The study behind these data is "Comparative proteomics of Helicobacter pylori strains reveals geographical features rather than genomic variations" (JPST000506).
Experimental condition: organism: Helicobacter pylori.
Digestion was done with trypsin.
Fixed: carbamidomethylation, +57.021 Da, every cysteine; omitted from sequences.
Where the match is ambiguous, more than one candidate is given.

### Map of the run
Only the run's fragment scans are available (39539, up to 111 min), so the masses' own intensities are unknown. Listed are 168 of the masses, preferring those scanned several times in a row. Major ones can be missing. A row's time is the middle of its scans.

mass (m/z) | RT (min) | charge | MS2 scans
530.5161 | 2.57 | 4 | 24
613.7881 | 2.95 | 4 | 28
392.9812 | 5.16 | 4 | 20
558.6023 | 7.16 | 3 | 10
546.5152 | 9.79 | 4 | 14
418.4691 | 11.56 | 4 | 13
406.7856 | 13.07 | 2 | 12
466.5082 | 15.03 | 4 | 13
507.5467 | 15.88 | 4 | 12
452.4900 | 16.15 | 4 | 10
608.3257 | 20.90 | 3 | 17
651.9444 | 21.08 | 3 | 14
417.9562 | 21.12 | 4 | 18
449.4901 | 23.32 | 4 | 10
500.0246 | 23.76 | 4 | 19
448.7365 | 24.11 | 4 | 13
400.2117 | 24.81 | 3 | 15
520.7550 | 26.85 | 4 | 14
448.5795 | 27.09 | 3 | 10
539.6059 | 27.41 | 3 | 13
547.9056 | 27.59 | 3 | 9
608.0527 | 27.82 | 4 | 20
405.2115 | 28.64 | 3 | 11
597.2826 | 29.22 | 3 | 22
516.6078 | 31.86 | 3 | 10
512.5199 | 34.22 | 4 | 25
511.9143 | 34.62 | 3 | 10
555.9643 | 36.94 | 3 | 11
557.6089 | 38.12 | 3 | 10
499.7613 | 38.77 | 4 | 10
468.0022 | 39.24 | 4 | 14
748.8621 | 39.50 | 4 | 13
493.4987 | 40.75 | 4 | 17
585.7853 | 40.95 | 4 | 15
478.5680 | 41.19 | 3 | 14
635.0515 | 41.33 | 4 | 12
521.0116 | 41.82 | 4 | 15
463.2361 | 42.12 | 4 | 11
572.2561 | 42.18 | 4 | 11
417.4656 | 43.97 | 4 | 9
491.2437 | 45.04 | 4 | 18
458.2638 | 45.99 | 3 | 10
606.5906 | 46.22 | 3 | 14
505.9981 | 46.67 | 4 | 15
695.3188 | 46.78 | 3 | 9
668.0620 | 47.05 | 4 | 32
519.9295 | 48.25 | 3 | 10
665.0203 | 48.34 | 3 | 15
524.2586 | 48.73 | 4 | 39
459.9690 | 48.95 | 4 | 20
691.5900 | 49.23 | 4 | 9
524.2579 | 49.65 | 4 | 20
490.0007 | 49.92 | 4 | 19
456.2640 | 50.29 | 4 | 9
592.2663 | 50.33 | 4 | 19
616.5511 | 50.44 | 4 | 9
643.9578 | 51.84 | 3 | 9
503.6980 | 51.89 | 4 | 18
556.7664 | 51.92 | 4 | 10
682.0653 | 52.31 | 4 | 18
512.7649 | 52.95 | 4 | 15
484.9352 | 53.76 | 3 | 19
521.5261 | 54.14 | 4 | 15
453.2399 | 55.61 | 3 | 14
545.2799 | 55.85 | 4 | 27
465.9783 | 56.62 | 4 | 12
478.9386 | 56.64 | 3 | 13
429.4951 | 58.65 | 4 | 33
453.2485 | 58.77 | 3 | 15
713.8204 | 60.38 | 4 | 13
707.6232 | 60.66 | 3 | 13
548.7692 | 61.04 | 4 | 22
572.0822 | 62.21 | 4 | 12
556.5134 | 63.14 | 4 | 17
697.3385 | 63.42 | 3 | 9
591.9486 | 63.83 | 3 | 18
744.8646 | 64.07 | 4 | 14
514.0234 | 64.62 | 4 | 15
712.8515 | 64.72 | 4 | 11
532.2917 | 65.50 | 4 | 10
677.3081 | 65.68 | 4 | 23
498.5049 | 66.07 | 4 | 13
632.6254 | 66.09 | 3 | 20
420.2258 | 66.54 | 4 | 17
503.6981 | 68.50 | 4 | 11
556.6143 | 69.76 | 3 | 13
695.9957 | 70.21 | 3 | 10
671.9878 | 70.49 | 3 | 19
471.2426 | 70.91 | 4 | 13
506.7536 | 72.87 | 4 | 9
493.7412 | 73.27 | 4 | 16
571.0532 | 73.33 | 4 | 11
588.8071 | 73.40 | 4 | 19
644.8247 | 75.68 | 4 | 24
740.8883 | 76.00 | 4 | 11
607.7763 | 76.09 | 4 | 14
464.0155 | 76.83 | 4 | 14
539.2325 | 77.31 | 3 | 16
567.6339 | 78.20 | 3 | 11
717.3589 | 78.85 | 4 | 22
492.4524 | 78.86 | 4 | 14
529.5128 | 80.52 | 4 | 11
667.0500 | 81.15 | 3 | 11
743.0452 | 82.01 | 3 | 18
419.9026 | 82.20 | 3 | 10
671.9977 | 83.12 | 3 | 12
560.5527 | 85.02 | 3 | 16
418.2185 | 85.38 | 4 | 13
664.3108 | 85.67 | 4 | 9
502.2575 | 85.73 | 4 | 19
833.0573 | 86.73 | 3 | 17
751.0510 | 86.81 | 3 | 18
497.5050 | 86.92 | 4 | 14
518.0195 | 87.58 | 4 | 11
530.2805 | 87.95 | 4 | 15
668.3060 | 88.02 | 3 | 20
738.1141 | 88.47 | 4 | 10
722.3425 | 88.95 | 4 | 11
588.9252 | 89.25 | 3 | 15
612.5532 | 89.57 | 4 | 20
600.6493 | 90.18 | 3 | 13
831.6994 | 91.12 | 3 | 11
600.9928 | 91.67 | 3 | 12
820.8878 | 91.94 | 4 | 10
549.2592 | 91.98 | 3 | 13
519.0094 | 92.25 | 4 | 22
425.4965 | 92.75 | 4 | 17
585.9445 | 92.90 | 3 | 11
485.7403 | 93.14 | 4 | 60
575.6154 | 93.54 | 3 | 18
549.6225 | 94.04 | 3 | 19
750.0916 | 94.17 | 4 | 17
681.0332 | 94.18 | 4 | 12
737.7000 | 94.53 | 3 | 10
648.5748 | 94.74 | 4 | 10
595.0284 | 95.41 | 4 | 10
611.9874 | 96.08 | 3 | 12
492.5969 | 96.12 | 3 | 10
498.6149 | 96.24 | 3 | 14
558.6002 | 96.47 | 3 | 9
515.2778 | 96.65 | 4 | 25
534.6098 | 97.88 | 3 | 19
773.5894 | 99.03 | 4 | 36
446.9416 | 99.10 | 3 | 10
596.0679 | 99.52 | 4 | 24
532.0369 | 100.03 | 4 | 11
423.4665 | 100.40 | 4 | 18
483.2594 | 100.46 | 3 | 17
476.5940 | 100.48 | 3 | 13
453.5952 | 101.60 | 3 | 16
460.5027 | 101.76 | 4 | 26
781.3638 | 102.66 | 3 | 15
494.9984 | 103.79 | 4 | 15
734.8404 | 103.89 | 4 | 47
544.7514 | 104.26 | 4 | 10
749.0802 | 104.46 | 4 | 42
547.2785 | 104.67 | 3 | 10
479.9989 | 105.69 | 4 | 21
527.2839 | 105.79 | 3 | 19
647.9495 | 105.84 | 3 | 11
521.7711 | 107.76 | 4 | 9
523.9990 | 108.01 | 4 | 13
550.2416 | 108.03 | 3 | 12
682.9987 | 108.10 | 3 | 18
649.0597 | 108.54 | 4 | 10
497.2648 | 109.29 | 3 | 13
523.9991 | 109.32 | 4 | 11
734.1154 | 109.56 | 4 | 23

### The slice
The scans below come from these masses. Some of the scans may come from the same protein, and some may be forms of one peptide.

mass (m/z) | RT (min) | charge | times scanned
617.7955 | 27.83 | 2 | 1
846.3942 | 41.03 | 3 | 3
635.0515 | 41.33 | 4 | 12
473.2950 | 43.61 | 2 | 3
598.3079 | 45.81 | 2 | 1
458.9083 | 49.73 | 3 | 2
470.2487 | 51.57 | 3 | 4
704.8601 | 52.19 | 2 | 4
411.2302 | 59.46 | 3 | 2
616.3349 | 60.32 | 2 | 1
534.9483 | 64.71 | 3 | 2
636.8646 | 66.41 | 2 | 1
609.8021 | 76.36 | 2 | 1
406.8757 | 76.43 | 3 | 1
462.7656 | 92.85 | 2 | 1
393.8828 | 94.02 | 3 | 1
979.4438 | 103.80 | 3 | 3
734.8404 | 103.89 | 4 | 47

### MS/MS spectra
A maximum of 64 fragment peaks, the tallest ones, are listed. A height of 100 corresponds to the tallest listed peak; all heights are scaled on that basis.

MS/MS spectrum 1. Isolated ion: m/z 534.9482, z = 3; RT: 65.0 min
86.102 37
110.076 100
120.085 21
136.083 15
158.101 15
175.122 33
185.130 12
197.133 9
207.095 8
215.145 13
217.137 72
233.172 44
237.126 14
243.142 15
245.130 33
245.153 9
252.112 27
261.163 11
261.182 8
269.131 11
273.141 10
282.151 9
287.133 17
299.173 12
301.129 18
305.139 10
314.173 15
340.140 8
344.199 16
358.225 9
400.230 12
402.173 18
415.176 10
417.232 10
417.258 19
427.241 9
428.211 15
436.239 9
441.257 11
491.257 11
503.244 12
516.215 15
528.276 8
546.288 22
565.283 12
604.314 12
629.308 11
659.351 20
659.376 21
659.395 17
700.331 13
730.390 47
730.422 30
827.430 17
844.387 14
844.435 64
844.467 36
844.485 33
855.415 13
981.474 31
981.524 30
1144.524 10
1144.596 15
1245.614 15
Rank 1: PFITYHNALEIER
Chance of being right: 0.99
Source protein: a variant or close relative of Lysine--tRNA ligase (lysS, P56126)
Fragment ions:
175.122,y1
417.258,y3
546.288,y4
659.376,y5
730.422,y6
844.467,y7
981.524,y8
491.257,y8^2
1144.596,y9
1245.614,y10
245.130,b2
358.225,b3
158.101,y1-NH3
287.133,y2-NH3
400.230,y3-NH3
528.276,y4-H2O
827.430,y7-NH3
441.257,b4-H2O
604.314,b5-H2O
855.415,b7-H2O
428.211,b7-H2O^2
217.137,a2
299.173,int(NAL)
314.173,int(ALE)
415.176,int(YHN)
436.239,int(HNAL)
120.085,Imm-F

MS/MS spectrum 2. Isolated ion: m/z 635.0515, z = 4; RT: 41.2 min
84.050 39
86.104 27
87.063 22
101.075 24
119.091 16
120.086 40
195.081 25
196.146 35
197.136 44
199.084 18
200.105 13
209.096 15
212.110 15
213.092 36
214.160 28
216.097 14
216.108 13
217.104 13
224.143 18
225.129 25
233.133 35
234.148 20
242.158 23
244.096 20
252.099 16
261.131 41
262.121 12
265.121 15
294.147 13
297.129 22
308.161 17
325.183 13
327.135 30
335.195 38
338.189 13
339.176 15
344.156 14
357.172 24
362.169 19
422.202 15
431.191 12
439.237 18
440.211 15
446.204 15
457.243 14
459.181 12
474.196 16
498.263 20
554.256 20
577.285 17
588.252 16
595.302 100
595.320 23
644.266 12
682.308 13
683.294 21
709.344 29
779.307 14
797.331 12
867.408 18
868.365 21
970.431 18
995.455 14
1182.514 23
Rank 1: QLNANENTQITQPDNFNPYTSK
Chance of being right: 0.90
Source protein: SabA N-terminal extracellular adhesion domain-containing protein (BB451_04060, A0AB73QFC4)
Fragment ions:
234.148,y2
335.195,y3
498.263,y4
595.302,y5
709.344,y6
970.431,y8
1182.514,y10
242.158,b2
577.285,y5-H2O
224.143,b2-H2O
225.129,b2-NH3
338.189,b3-H2O
339.176,b3-NH3
867.408,b8-H2O
868.365,b8-NH3
995.455,b9-H2O
101.075,a1
214.160,a2
327.135,int(PDN)
344.156,int(NTQ)
362.169,int(PYT)
457.243,int(NTQI)
459.181,int(NENT)
474.196,int(PDNF)

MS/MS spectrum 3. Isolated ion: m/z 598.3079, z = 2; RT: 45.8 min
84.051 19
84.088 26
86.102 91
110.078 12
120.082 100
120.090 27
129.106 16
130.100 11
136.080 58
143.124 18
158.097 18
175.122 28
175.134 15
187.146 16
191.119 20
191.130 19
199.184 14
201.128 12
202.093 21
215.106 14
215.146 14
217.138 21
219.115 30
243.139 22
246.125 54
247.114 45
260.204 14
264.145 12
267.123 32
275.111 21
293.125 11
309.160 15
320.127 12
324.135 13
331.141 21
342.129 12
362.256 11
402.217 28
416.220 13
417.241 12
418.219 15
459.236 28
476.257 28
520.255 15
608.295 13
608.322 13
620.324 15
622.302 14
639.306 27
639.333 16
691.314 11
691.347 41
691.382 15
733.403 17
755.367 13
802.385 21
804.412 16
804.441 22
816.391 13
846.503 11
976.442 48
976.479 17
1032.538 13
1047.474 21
Rank 1: VDIIM(+15.99)ANFTR
Chance of being right: 0.90
Source protein: Glutamine ABC transporter substrate-binding protein (B0X41_06320, A0AB36KAP4)
Fragment ions:
175.122,y1
608.322,y5
755.367,y6
215.106,b2
158.097,y1-NH3
520.255,y4-NH3
691.347,y6-CH4SO
804.441,y7-CH4SO
1032.538,y9-CH4SO
120.082,Imm-F
Apparently also in the isolation window: FASSYYGPFR/2 at m/z 597.78, with b2 219.115, y4 476.257, y5 639.333, y6 802.385, y8 976.442

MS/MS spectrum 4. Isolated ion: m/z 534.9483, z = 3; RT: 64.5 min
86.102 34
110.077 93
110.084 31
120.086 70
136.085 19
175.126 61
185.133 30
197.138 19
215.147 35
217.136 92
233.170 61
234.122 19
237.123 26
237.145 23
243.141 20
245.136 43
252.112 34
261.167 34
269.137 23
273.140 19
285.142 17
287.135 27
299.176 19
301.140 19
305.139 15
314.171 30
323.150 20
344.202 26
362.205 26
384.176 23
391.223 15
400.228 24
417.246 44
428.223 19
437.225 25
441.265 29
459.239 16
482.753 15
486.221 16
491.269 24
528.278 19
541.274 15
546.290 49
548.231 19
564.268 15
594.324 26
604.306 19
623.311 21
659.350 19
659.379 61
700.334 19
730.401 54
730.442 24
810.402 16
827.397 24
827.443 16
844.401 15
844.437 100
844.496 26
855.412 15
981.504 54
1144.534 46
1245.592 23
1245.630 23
The same precursor as scan 1. Shared peaks include that scan's b2, y3, y4, y5, y8, y8^2 and y10.
Rank 1: PFITYHNALEIER
Chance of being right: 0.99
Source protein: a variant or close relative of Lysine--tRNA ligase (lysS, P56126)
Fragment ions:
417.246,y3
546.290,y4
659.379,y5
730.401,y6
844.437,y7
981.504,y8
491.269,y8^2
1144.534,y9
1245.630,y10
623.311,y10^2
245.136,b2
437.225,b7^2
287.135,y2-NH3
400.228,y3-NH3
528.278,y4-H2O
827.443,y7-NH3
482.753,y8-NH3^2
564.268,y9-NH3^2
441.265,b4-H2O
604.306,b5-H2O
855.412,b7-H2O
428.223,b7-H2O^2
217.136,a2
185.133,int(AL)
252.112,int(HN)
299.176,int(NAL)
314.171,int(ALE)
323.150,int(HNA)
344.202,int(FIT-H2O)
362.205,int(FIT)

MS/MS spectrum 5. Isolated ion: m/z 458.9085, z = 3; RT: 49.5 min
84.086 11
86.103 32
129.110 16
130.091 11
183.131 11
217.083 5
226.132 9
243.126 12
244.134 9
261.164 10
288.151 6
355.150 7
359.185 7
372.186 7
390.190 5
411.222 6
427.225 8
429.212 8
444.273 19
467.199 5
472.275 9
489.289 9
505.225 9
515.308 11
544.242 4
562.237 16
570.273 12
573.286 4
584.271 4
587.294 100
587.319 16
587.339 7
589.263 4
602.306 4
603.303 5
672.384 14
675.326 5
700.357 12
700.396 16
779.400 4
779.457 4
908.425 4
Rank 1: RMALDLLGDENK
Chance of being right: 0.99
Source protein: Glutamine ABC transporter substrate-binding protein (B0X41_06320, A0AB36KAP4)
Fragment ions:
261.164,y2
390.190,y3
505.225,y4
562.237,y5
675.326,y6
288.151,b2
359.185,b3
472.275,b4
587.294,b5
700.396,b6
130.091,y1-NH3
244.134,y2-NH3
372.186,y3-H2O
544.242,y5-H2O
570.273,b5-NH3
427.225,b8-NH3^2
129.110,a1
444.273,a4
672.384,a6

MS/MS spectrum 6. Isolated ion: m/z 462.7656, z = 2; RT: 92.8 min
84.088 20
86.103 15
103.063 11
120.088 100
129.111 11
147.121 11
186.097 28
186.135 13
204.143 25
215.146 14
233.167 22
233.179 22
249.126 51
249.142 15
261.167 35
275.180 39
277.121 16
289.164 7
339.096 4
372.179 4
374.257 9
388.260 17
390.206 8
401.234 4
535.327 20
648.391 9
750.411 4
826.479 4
Rank 1: FELFIAGK
Chance of being right: 0.99
Source protein: Lysine--tRNA ligase (lysS, P56126)
Fragment ions:
388.260,y4
535.327,y5
277.121,b2
390.206,b3
249.126,a2

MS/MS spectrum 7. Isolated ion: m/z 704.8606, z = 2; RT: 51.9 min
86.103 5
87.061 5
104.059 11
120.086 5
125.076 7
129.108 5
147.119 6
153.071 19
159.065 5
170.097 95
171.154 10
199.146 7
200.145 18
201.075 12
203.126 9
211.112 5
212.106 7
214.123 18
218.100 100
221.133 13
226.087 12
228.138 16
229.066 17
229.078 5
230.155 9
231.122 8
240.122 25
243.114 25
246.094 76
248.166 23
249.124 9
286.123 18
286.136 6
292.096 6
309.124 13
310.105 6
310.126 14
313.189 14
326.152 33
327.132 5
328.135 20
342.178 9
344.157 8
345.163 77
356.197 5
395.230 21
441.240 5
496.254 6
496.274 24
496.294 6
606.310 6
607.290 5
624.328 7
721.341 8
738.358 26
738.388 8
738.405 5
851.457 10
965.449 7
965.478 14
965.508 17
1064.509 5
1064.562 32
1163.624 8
Rank 1: NMVVNINQTFTK
Chance of being right: 0.99
Source protein: SabA N-terminal extracellular adhesion domain-containing protein (BB451_04060, A0AB73QFC4)
Fragment ions:
248.166,y2
395.230,y3
496.274,y4
624.328,y5
738.388,y6
851.457,y7
965.508,y8
1064.562,y9
1163.624,y10
246.094,b2
345.163,b3
230.155,y2-H2O
606.310,y5-H2O
607.290,y5-NH3
721.341,y6-NH3
229.066,b2-NH3
328.135,b3-NH3
218.100,a2
199.146,int(VV)
214.123,int(VN)
221.133,int(TF-CO)
228.138,int(NI)
243.114,int(NQ)
249.124,int(TF)
313.189,int(VVN)
326.152,int(NQT-H2O)
342.178,int(NIN)
344.157,int(NQT)
356.197,int(INQ)
441.240,int(VNIN)

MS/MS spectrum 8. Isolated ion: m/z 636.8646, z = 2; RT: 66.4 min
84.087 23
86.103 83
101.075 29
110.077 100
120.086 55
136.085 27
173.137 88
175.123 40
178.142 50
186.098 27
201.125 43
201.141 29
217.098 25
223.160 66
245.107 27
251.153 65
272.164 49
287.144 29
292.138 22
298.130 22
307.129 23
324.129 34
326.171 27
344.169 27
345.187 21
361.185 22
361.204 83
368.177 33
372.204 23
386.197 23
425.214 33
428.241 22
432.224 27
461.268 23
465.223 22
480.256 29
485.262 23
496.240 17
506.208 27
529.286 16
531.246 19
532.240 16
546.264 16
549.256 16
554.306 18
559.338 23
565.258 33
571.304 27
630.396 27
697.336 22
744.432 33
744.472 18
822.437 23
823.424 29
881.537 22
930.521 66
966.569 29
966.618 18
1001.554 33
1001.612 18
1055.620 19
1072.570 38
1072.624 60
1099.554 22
Rank 1: SIAASVNALSLAR
Chance of being right: 0.99
Source protein: Heat-inducible transcription repressor HrcA (hrcA, A0ABD7CAB6)
Fragment ions:
175.123,y1
559.338,y5
630.396,y6
744.432,y7
930.521,y9
1001.554,y10
1072.624,y11
201.125,b2
272.164,b3
529.286,b6
1055.620,y11-NH3
697.336,b8-NH3
386.197,int(NALS)

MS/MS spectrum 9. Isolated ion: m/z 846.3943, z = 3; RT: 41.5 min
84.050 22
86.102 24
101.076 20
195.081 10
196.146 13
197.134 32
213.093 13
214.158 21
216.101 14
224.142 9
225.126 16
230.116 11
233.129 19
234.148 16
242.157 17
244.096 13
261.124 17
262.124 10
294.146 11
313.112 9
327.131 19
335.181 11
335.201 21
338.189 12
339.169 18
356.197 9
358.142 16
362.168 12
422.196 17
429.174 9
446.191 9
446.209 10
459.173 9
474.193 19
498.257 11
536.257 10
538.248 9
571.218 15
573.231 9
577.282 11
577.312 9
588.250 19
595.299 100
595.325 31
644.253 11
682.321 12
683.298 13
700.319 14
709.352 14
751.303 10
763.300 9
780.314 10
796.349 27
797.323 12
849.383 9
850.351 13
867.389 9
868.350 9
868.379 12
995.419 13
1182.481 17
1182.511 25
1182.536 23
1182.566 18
The same neutral mass as scan 2, at another charge and at about the same time. Shared peaks include that scan's b2, y2, y3, y4, y5, y6 and y10.
Rank 1: QLNANENTQITQPDNFNPYTSK
Chance of being right: 0.90
Source protein: SabA N-terminal extracellular adhesion domain-containing protein (BB451_04060, A0AB73QFC4)
Fragment ions:
234.148,y2
335.201,y3
498.257,y4
595.299,y5
709.352,y6
1182.536,y10
242.157,b2
356.197,b3
577.312,y5-H2O
224.142,b2-H2O
225.126,b2-NH3
338.189,b3-H2O
339.169,b3-NH3
867.389,b8-H2O
868.379,b8-NH3
995.419,b9-H2O
214.158,a2
327.131,int(PDN)
358.142,int(NEN)
362.168,int(PYT)
429.174,int(NANE)
588.250,int(PDNFN)

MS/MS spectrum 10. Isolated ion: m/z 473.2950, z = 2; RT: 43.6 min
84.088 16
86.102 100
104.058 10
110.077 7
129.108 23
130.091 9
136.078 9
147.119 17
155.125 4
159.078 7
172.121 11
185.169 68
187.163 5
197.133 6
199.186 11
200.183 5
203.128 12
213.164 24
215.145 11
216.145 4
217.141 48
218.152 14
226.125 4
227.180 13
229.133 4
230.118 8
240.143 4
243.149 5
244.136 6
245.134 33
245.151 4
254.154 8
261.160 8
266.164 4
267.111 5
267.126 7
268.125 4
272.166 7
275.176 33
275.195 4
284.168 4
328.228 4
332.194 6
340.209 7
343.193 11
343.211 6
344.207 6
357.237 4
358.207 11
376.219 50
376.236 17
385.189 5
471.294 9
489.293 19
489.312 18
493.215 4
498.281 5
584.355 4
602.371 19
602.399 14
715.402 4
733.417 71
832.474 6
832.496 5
Rank 1: LVMLLTGAK
Chance of being right: 0.99
Source protein: Lysine--tRNA ligase (lysS, P56126)
Fragment ions:
147.119,y1
218.152,y2
275.176,y3
376.219,y4
489.312,y5
245.151,y5^2
602.399,y6
733.417,y7
832.496,y8
213.164,b2
344.207,b3
129.108,y1-H2O
130.091,y1-NH3
358.207,y4-H2O
471.294,y5-H2O
715.402,y7-H2O
185.169,a2
159.078,int(TG)
197.133,int(LT-H2O)
199.186,int(LL-CO)
215.145,int(LT)
217.141,int(ML-CO)
227.180,int(LL)
230.118,int(TGA)
245.134,int(ML)
254.154,int(LTG-H2O)
272.166,int(LTG)
328.228,int(LLT)
104.058,Imm-M
216.145,int(LT) M+1

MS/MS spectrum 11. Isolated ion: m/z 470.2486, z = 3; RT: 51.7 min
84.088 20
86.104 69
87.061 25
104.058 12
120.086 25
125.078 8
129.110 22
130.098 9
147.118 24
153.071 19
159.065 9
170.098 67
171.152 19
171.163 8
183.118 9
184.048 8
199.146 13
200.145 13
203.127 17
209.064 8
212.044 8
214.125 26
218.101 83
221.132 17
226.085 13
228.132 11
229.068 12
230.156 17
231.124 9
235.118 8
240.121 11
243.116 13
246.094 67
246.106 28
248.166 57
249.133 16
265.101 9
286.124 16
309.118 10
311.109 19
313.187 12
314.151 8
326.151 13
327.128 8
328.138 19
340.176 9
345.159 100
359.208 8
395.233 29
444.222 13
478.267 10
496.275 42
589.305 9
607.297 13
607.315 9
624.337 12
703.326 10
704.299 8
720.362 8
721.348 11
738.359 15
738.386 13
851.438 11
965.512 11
The same neutral mass as scan 7, at another charge and at about the same time. Recurring here: that scan's b3, y2, y3, y4, y5, y6, y7 and y8.
Rank 1: NMVVNINQTFTK
Chance of being right: 0.99
Source protein: SabA N-terminal extracellular adhesion domain-containing protein (BB451_04060, A0AB73QFC4)
Fragment ions:
147.118,y1
248.166,y2
395.233,y3
496.275,y4
624.337,y5
738.386,y6
851.438,y7
965.512,y8
246.094,b2
345.159,b3
444.222,b4
230.156,y2-H2O
478.267,y4-H2O
240.121,y4-NH3^2
607.315,y5-NH3
720.362,y6-H2O
721.348,y6-NH3
229.068,b2-NH3
328.138,b3-NH3
218.101,a2
171.152,int(VV-CO)
199.146,int(VV)
200.145,int(NI-CO)
228.132,int(NI)
313.187,int(VVN)

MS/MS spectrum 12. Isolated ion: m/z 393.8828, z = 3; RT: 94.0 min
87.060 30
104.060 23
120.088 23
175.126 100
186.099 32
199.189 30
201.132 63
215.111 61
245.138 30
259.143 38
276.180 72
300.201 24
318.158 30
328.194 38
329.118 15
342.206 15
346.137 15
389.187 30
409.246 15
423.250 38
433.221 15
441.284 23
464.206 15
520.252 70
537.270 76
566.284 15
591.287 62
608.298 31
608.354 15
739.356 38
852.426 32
Rank 1: VDIIMANFTR
Chance of being right: 0.99
Source protein: Glutamine ABC transporter substrate-binding protein (B0X41_06320, A0AB36KAP4)
Fragment ions:
175.126,y1
276.180,y2
423.250,y3
537.270,y4
608.298,y5
739.356,y6
852.426,y7
215.111,b2
328.194,b3
441.284,b4
259.143,y2-NH3
520.252,y4-NH3
591.287,y5-NH3
300.201,a3
245.138,int(IM)
342.206,int(DII)
464.206,int(MANF)

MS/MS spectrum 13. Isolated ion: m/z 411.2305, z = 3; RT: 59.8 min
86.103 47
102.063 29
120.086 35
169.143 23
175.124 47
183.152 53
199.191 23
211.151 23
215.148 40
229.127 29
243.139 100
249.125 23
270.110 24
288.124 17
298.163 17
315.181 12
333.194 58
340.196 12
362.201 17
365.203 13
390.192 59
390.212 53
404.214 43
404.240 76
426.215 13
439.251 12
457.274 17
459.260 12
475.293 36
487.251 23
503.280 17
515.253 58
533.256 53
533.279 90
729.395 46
Rank 1: IEFIPVEASAR
Chance of being right: 0.99
Source protein: Glutamine ABC transporter substrate-binding protein (B0X41_06320, A0AB36KAP4)
Fragment ions:
175.124,y1
333.194,y3
404.214,y4
533.279,y5
729.395,y7
365.203,y7^2
243.139,b2
390.212,b3
503.280,b4
229.127,y2-NH3
315.181,y3-H2O
515.253,y5-H2O
215.148,a2
362.201,a3
475.293,a4
183.152,int(IP-CO)
211.151,int(IP)
270.110,int(EAS-H2O)
288.124,int(EAS)
120.086,Imm-F

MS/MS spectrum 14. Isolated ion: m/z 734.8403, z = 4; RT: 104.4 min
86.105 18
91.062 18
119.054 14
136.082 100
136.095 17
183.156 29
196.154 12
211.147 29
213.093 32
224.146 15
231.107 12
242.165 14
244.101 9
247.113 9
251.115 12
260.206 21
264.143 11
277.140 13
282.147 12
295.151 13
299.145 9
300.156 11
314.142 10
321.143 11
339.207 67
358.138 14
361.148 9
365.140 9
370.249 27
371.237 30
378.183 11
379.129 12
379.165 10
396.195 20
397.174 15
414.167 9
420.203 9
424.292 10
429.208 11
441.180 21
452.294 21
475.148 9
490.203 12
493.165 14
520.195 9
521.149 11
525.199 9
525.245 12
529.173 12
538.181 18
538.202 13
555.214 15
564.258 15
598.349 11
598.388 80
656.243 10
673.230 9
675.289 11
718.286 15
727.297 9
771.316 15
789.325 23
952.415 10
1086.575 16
Rank 1: NPTTEYTYPDGNGNYYSGGSSIPIQLK
Chance of being right: 0.60
Source protein: SabA N-terminal extracellular adhesion domain-containing protein (BB451_04060, A0AB73QFC4), if the peptide is right
Fragment ions:
260.206,y2
598.388,y5
1086.575,y11
370.249,y3-H2O
371.237,y3-NH3
295.151,b3-H2O
396.195,b4-H2O
397.174,b4-NH3
525.245,b5-H2O
789.325,b7-H2O
952.415,b8-H2O
282.147,int(PTT-H2O)
300.156,int(PTT)
339.207,int(PIQ)
365.140,int(YSGG)
414.167,int(YYS)
441.180,int(NYY)
452.294,int(IPIQ)
555.214,int(PDGNGN)

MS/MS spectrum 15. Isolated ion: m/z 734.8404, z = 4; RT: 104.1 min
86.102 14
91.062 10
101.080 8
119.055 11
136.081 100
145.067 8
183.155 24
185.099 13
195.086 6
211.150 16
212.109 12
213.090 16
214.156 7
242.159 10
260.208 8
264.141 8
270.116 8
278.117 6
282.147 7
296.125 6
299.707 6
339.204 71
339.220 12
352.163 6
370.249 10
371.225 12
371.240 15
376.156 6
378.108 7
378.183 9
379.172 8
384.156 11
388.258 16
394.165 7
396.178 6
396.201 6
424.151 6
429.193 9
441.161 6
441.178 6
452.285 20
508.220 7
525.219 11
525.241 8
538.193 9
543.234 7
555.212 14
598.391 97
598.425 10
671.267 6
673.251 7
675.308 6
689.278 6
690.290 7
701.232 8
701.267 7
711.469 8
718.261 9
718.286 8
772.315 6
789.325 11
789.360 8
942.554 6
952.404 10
Rank 1: NPTTEYTYPDGNGNYYSGGSSIPIQLK
Chance of being right: 0.60
Source protein: SabA N-terminal extracellular adhesion domain-containing protein (BB451_04060, A0AB73QFC4), if the peptide is right
Fragment ions:
388.258,y3
598.391,y5
299.707,y5^2
711.469,y6
942.554,y9
212.109,b2
543.234,b5
370.249,y3-H2O
371.225,y3-NH3
296.125,b3-NH3
396.178,b4-H2O
525.219,b5-H2O
689.278,b6-NH3
789.325,b7-H2O
952.404,b8-H2O
339.204,int(PIQ)
384.156,int(PDGN)
394.165,int(TEY)
429.193,int(PTTE)
441.178,int(NYY)
452.285,int(IPIQ)
525.241,int(YTYP)
555.212,int(PDGNGN)

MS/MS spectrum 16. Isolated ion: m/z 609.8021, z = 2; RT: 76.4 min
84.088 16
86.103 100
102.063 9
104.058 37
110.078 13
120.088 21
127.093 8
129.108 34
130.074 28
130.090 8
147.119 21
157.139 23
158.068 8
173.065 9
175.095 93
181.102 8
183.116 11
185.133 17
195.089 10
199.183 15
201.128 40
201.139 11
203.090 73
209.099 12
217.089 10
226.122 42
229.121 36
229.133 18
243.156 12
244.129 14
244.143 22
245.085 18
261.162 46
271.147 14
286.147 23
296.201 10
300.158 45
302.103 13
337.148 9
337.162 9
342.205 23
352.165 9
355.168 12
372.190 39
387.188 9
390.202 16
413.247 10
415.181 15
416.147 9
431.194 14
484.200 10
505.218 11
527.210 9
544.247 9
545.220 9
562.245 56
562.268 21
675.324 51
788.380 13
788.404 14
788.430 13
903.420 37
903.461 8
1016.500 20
Compared with scan 5, the neutral mass is about 156.11 Da lighter. Recurring here: that scan's y2, y4, y5 and y6.
Rank 1: MALDLLGDENK
Chance of being right: 0.99
Source protein: Glutamine ABC transporter substrate-binding protein (B0X41_06320, A0AB36KAP4)
Fragment ions:
261.162,y2
390.202,y3
505.218,y4
562.245,y5
675.324,y6
788.404,y7
903.461,y8
1016.500,y9
203.090,b2
431.194,b4
130.090,y1-NH3
244.129,y2-NH3
372.190,y3-H2O
544.247,y5-H2O
545.220,y5-NH3
175.095,a2
300.158,int(ALD)
302.103,int(GDE)
342.205,int(LDL)
415.181,int(LGDE)

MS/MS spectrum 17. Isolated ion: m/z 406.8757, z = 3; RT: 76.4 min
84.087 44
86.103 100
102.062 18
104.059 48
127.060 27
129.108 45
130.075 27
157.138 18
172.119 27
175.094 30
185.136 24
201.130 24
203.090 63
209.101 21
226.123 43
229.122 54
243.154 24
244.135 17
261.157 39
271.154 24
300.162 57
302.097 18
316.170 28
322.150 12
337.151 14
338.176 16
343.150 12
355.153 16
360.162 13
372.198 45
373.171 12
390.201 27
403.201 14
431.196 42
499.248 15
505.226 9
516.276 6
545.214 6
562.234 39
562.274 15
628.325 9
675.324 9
The same neutral mass as scan 16, in a different charge state and at about the same time. Shared peaks include scan 16's b2, b4, y2, y3, y4 and y6.
Rank 1: MALDLLGDENK
Chance of being right: 0.99
Source protein: Glutamine ABC transporter substrate-binding protein (B0X41_06320, A0AB36KAP4)
Fragment ions:
261.157,y2
390.201,y3
505.226,y4
675.324,y6
338.176,y6^2
203.090,b2
316.170,b3
431.196,b4
244.135,y2-NH3
372.198,y3-H2O
373.171,y3-NH3
545.214,y5-NH3
175.094,a2
403.201,a4
300.162,int(ALD)
302.097,int(GDE)

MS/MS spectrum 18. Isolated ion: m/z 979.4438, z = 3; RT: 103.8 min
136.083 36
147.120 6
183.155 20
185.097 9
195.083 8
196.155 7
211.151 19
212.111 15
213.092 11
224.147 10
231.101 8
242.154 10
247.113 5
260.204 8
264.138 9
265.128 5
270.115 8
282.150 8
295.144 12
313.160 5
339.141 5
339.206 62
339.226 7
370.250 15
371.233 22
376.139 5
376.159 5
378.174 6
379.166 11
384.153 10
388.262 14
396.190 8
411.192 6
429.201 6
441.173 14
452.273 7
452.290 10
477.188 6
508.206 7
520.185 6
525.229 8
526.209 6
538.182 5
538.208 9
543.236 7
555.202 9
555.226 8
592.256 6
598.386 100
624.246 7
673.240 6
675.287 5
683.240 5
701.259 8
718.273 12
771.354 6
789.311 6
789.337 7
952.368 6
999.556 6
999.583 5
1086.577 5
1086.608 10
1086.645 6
Rank 1: NPTTEYTYPDGNGNYYSGGSSIPIQLK
Chance of being right: 0.90
Source protein: SabA N-terminal extracellular adhesion domain-containing protein (BB451_04060, A0AB73QFC4)
Fragment ions:
147.120,y1
260.204,y2
388.262,y3
598.386,y5
999.583,y10
1086.608,y11
212.111,b2
313.160,b3
543.236,b5
370.250,y3-H2O
371.233,y3-NH3
195.083,b2-NH3
295.144,b3-H2O
396.190,b4-H2O
525.229,b5-H2O
526.209,b5-NH3
789.337,b7-H2O
952.368,b8-H2O
270.115,int(PDG)
339.206,int(PIQ)
376.159,int(YPD)
384.153,int(PDGN)
429.201,int(PTTE)
441.173,int(PDGNG)
452.290,int(IPIQ)
555.226,int(PDGNGN)

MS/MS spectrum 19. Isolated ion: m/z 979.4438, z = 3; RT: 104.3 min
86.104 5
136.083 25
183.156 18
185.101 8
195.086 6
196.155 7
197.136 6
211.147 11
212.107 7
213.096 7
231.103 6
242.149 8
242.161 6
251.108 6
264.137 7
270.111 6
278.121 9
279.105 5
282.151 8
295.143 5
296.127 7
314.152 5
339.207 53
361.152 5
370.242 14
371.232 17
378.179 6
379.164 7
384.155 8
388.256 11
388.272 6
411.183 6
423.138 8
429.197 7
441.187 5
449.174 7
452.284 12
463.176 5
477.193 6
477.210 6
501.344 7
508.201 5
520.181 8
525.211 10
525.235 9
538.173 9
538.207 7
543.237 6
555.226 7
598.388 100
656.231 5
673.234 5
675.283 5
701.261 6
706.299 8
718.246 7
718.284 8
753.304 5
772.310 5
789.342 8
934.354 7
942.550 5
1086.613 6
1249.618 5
The same precursor as scan 18. Shared peaks include that scan's b2, b5, y3, y5 and y11.
Rank 1: NPTTEYTYPDGNGNYYSGGSSIPIQLK
Chance of being right: 0.90
Source protein: SabA N-terminal extracellular adhesion domain-containing protein (BB451_04060, A0AB73QFC4)
Fragment ions:
388.256,y3
501.344,y4
598.388,y5
942.550,y9
1086.613,y11
212.107,b2
543.237,b5
706.299,b6
370.242,y3-H2O
371.232,y3-NH3
295.143,b3-H2O
296.127,b3-NH3
525.235,b5-H2O
789.342,b7-H2O
270.111,int(PDG)
339.207,int(PIQ)
384.155,int(PDGN)
429.197,int(PTTE)
449.174,int(NGNY)
452.284,int(IPIQ)
477.193,int(TYPD)

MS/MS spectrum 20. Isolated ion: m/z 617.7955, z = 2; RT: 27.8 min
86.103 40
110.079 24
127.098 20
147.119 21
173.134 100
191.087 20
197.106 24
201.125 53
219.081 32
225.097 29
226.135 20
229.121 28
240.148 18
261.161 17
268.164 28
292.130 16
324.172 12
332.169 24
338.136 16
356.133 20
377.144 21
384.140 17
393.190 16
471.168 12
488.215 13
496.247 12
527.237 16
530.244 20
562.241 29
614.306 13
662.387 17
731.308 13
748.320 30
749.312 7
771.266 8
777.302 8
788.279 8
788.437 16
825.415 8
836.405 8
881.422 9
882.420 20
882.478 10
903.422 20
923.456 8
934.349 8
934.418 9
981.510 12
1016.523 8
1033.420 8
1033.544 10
Relative to scan 16, the neutral mass is about 15.99 Da heavier. Recurring here: scan 16's y2, y5 and y9. Moved by the same mass: that scan's b2 to 219.081.
Rank 1: M(+15.99)ALDLLGDENK
Chance of being right: 0.99
Source protein: Glutamine ABC transporter substrate-binding protein (B0X41_06320, A0AB36KAP4)
Fragment ions:
147.119,y1
261.161,y2
562.241,y5
788.437,y7
903.422,y8
1016.523,y9
219.081,b2
332.169,b3
488.215,y4-NH3
268.164,b3-CH4SO
191.087,a2

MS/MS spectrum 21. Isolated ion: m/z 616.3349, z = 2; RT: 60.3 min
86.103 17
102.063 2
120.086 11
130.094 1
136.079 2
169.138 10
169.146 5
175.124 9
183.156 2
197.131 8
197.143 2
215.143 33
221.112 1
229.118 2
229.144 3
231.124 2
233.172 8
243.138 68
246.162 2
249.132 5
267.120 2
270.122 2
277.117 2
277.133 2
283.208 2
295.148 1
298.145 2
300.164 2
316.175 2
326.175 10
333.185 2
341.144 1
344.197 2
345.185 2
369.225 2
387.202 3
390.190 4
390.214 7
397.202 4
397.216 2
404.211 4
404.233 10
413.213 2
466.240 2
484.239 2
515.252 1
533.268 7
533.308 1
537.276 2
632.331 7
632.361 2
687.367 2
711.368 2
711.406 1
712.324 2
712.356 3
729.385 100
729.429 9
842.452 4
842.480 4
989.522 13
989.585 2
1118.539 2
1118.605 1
Same neutral mass as scan 13, in a different charge state. Recurring here: that scan's b2, b3, y1, y3, y5 and y7.
Rank 1: IEFIPVEASAR
Chance of being right: 0.99
Source protein: Glutamine ABC transporter substrate-binding protein (B0X41_06320, A0AB36KAP4)
Fragment ions:
175.124,y1
246.162,y2
333.185,y3
404.233,y4
533.268,y5
632.331,y6
729.385,y7
842.480,y8
989.522,y9
1118.605,y10
243.138,b2
390.214,b3
316.175,y3-NH3
387.202,y4-NH3
515.252,y5-H2O
711.368,y7-H2O
712.356,y7-NH3
413.213,y8-NH3^2
215.143,a2
169.138,int(PV-CO)
197.131,int(PV)
229.118,int(VE)
277.117,int(EF)
300.164,int(VEA)
326.175,int(PVE)
397.216,int(PVEA)
484.239,int(PVEAS)

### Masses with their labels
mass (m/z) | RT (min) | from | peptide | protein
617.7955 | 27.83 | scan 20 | M(+15.99)ALDLLGDENK | Glutamine ABC transporter substrate-binding protein (A0AB36KAP4)
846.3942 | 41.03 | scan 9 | QLNANENTQITQPDNFNPYTSK | SabA N-terminal extracellular adhesion domain-containing protein (A0AB73QFC4)
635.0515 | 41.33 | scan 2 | QLNANENTQITQPDNFNPYTSK | SabA N-terminal extracellular adhesion domain-containing protein (A0AB73QFC4)
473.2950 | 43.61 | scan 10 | LVMLLTGAK | lysS
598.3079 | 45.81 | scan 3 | VDIIM(+15.99)ANFTR | Glutamine ABC transporter substrate-binding protein (A0AB36KAP4)
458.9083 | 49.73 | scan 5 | RMALDLLGDENK | Glutamine ABC transporter substrate-binding protein (A0AB36KAP4)
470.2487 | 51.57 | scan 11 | NMVVNINQTFTK | SabA N-terminal extracellular adhesion domain-containing protein (A0AB73QFC4)
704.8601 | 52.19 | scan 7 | NMVVNINQTFTK | SabA N-terminal extracellular adhesion domain-containing protein (A0AB73QFC4)
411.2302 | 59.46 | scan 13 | IEFIPVEASAR | Glutamine ABC transporter substrate-binding protein (A0AB36KAP4)
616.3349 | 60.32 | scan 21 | IEFIPVEASAR | Glutamine ABC transporter substrate-binding protein (A0AB36KAP4)
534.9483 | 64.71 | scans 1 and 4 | PFITYHNALEIER | a variant or close relative of lysS
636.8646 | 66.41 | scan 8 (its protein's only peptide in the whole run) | SIAASVNALSLAR | hrcA (rests on one peptide)
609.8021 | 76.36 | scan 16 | MALDLLGDENK | Glutamine ABC transporter substrate-binding protein (A0AB36KAP4)
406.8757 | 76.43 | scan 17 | MALDLLGDENK | Glutamine ABC transporter substrate-binding protein (A0AB36KAP4)
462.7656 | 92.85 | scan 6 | FELFIAGK | lysS
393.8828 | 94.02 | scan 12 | VDIIMANFTR | Glutamine ABC transporter substrate-binding protein (A0AB36KAP4)
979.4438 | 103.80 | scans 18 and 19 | NPTTEYTYPDGNGNYYSGGSSIPIQLK | SabA N-terminal extracellular adhesion domain-containing protein (A0AB73QFC4)
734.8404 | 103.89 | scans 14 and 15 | NPTTEYTYPDGNGNYYSGGSSIPIQLK (uncertain) | SabA N-terminal extracellular adhesion domain-containing protein (A0AB73QFC4), if the peptide is right

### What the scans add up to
- Scans 1, 4, 6 and 10: 3 peptides of Lysine--tRNA ligase (lysS, P56126) or of its close relatives.
- Scans 2, 7, 9, 11, 18 and 19: 3 peptides of SabA N-terminal extracellular adhesion domain-containing protein (BB451_04060, A0AB73QFC4). These scans cover residues 211-249 and 320-341 of its 695 residues. Scans 14 and 15 may belong here too.
- Scans 3, 5, 12, 13, 16, 17, 20 and 21: 4 peptides of Glutamine ABC transporter substrate-binding protein (B0X41_06320, A0AB36KAP4). These scans cover residues 74-96 and 105-114 of its 277 residues.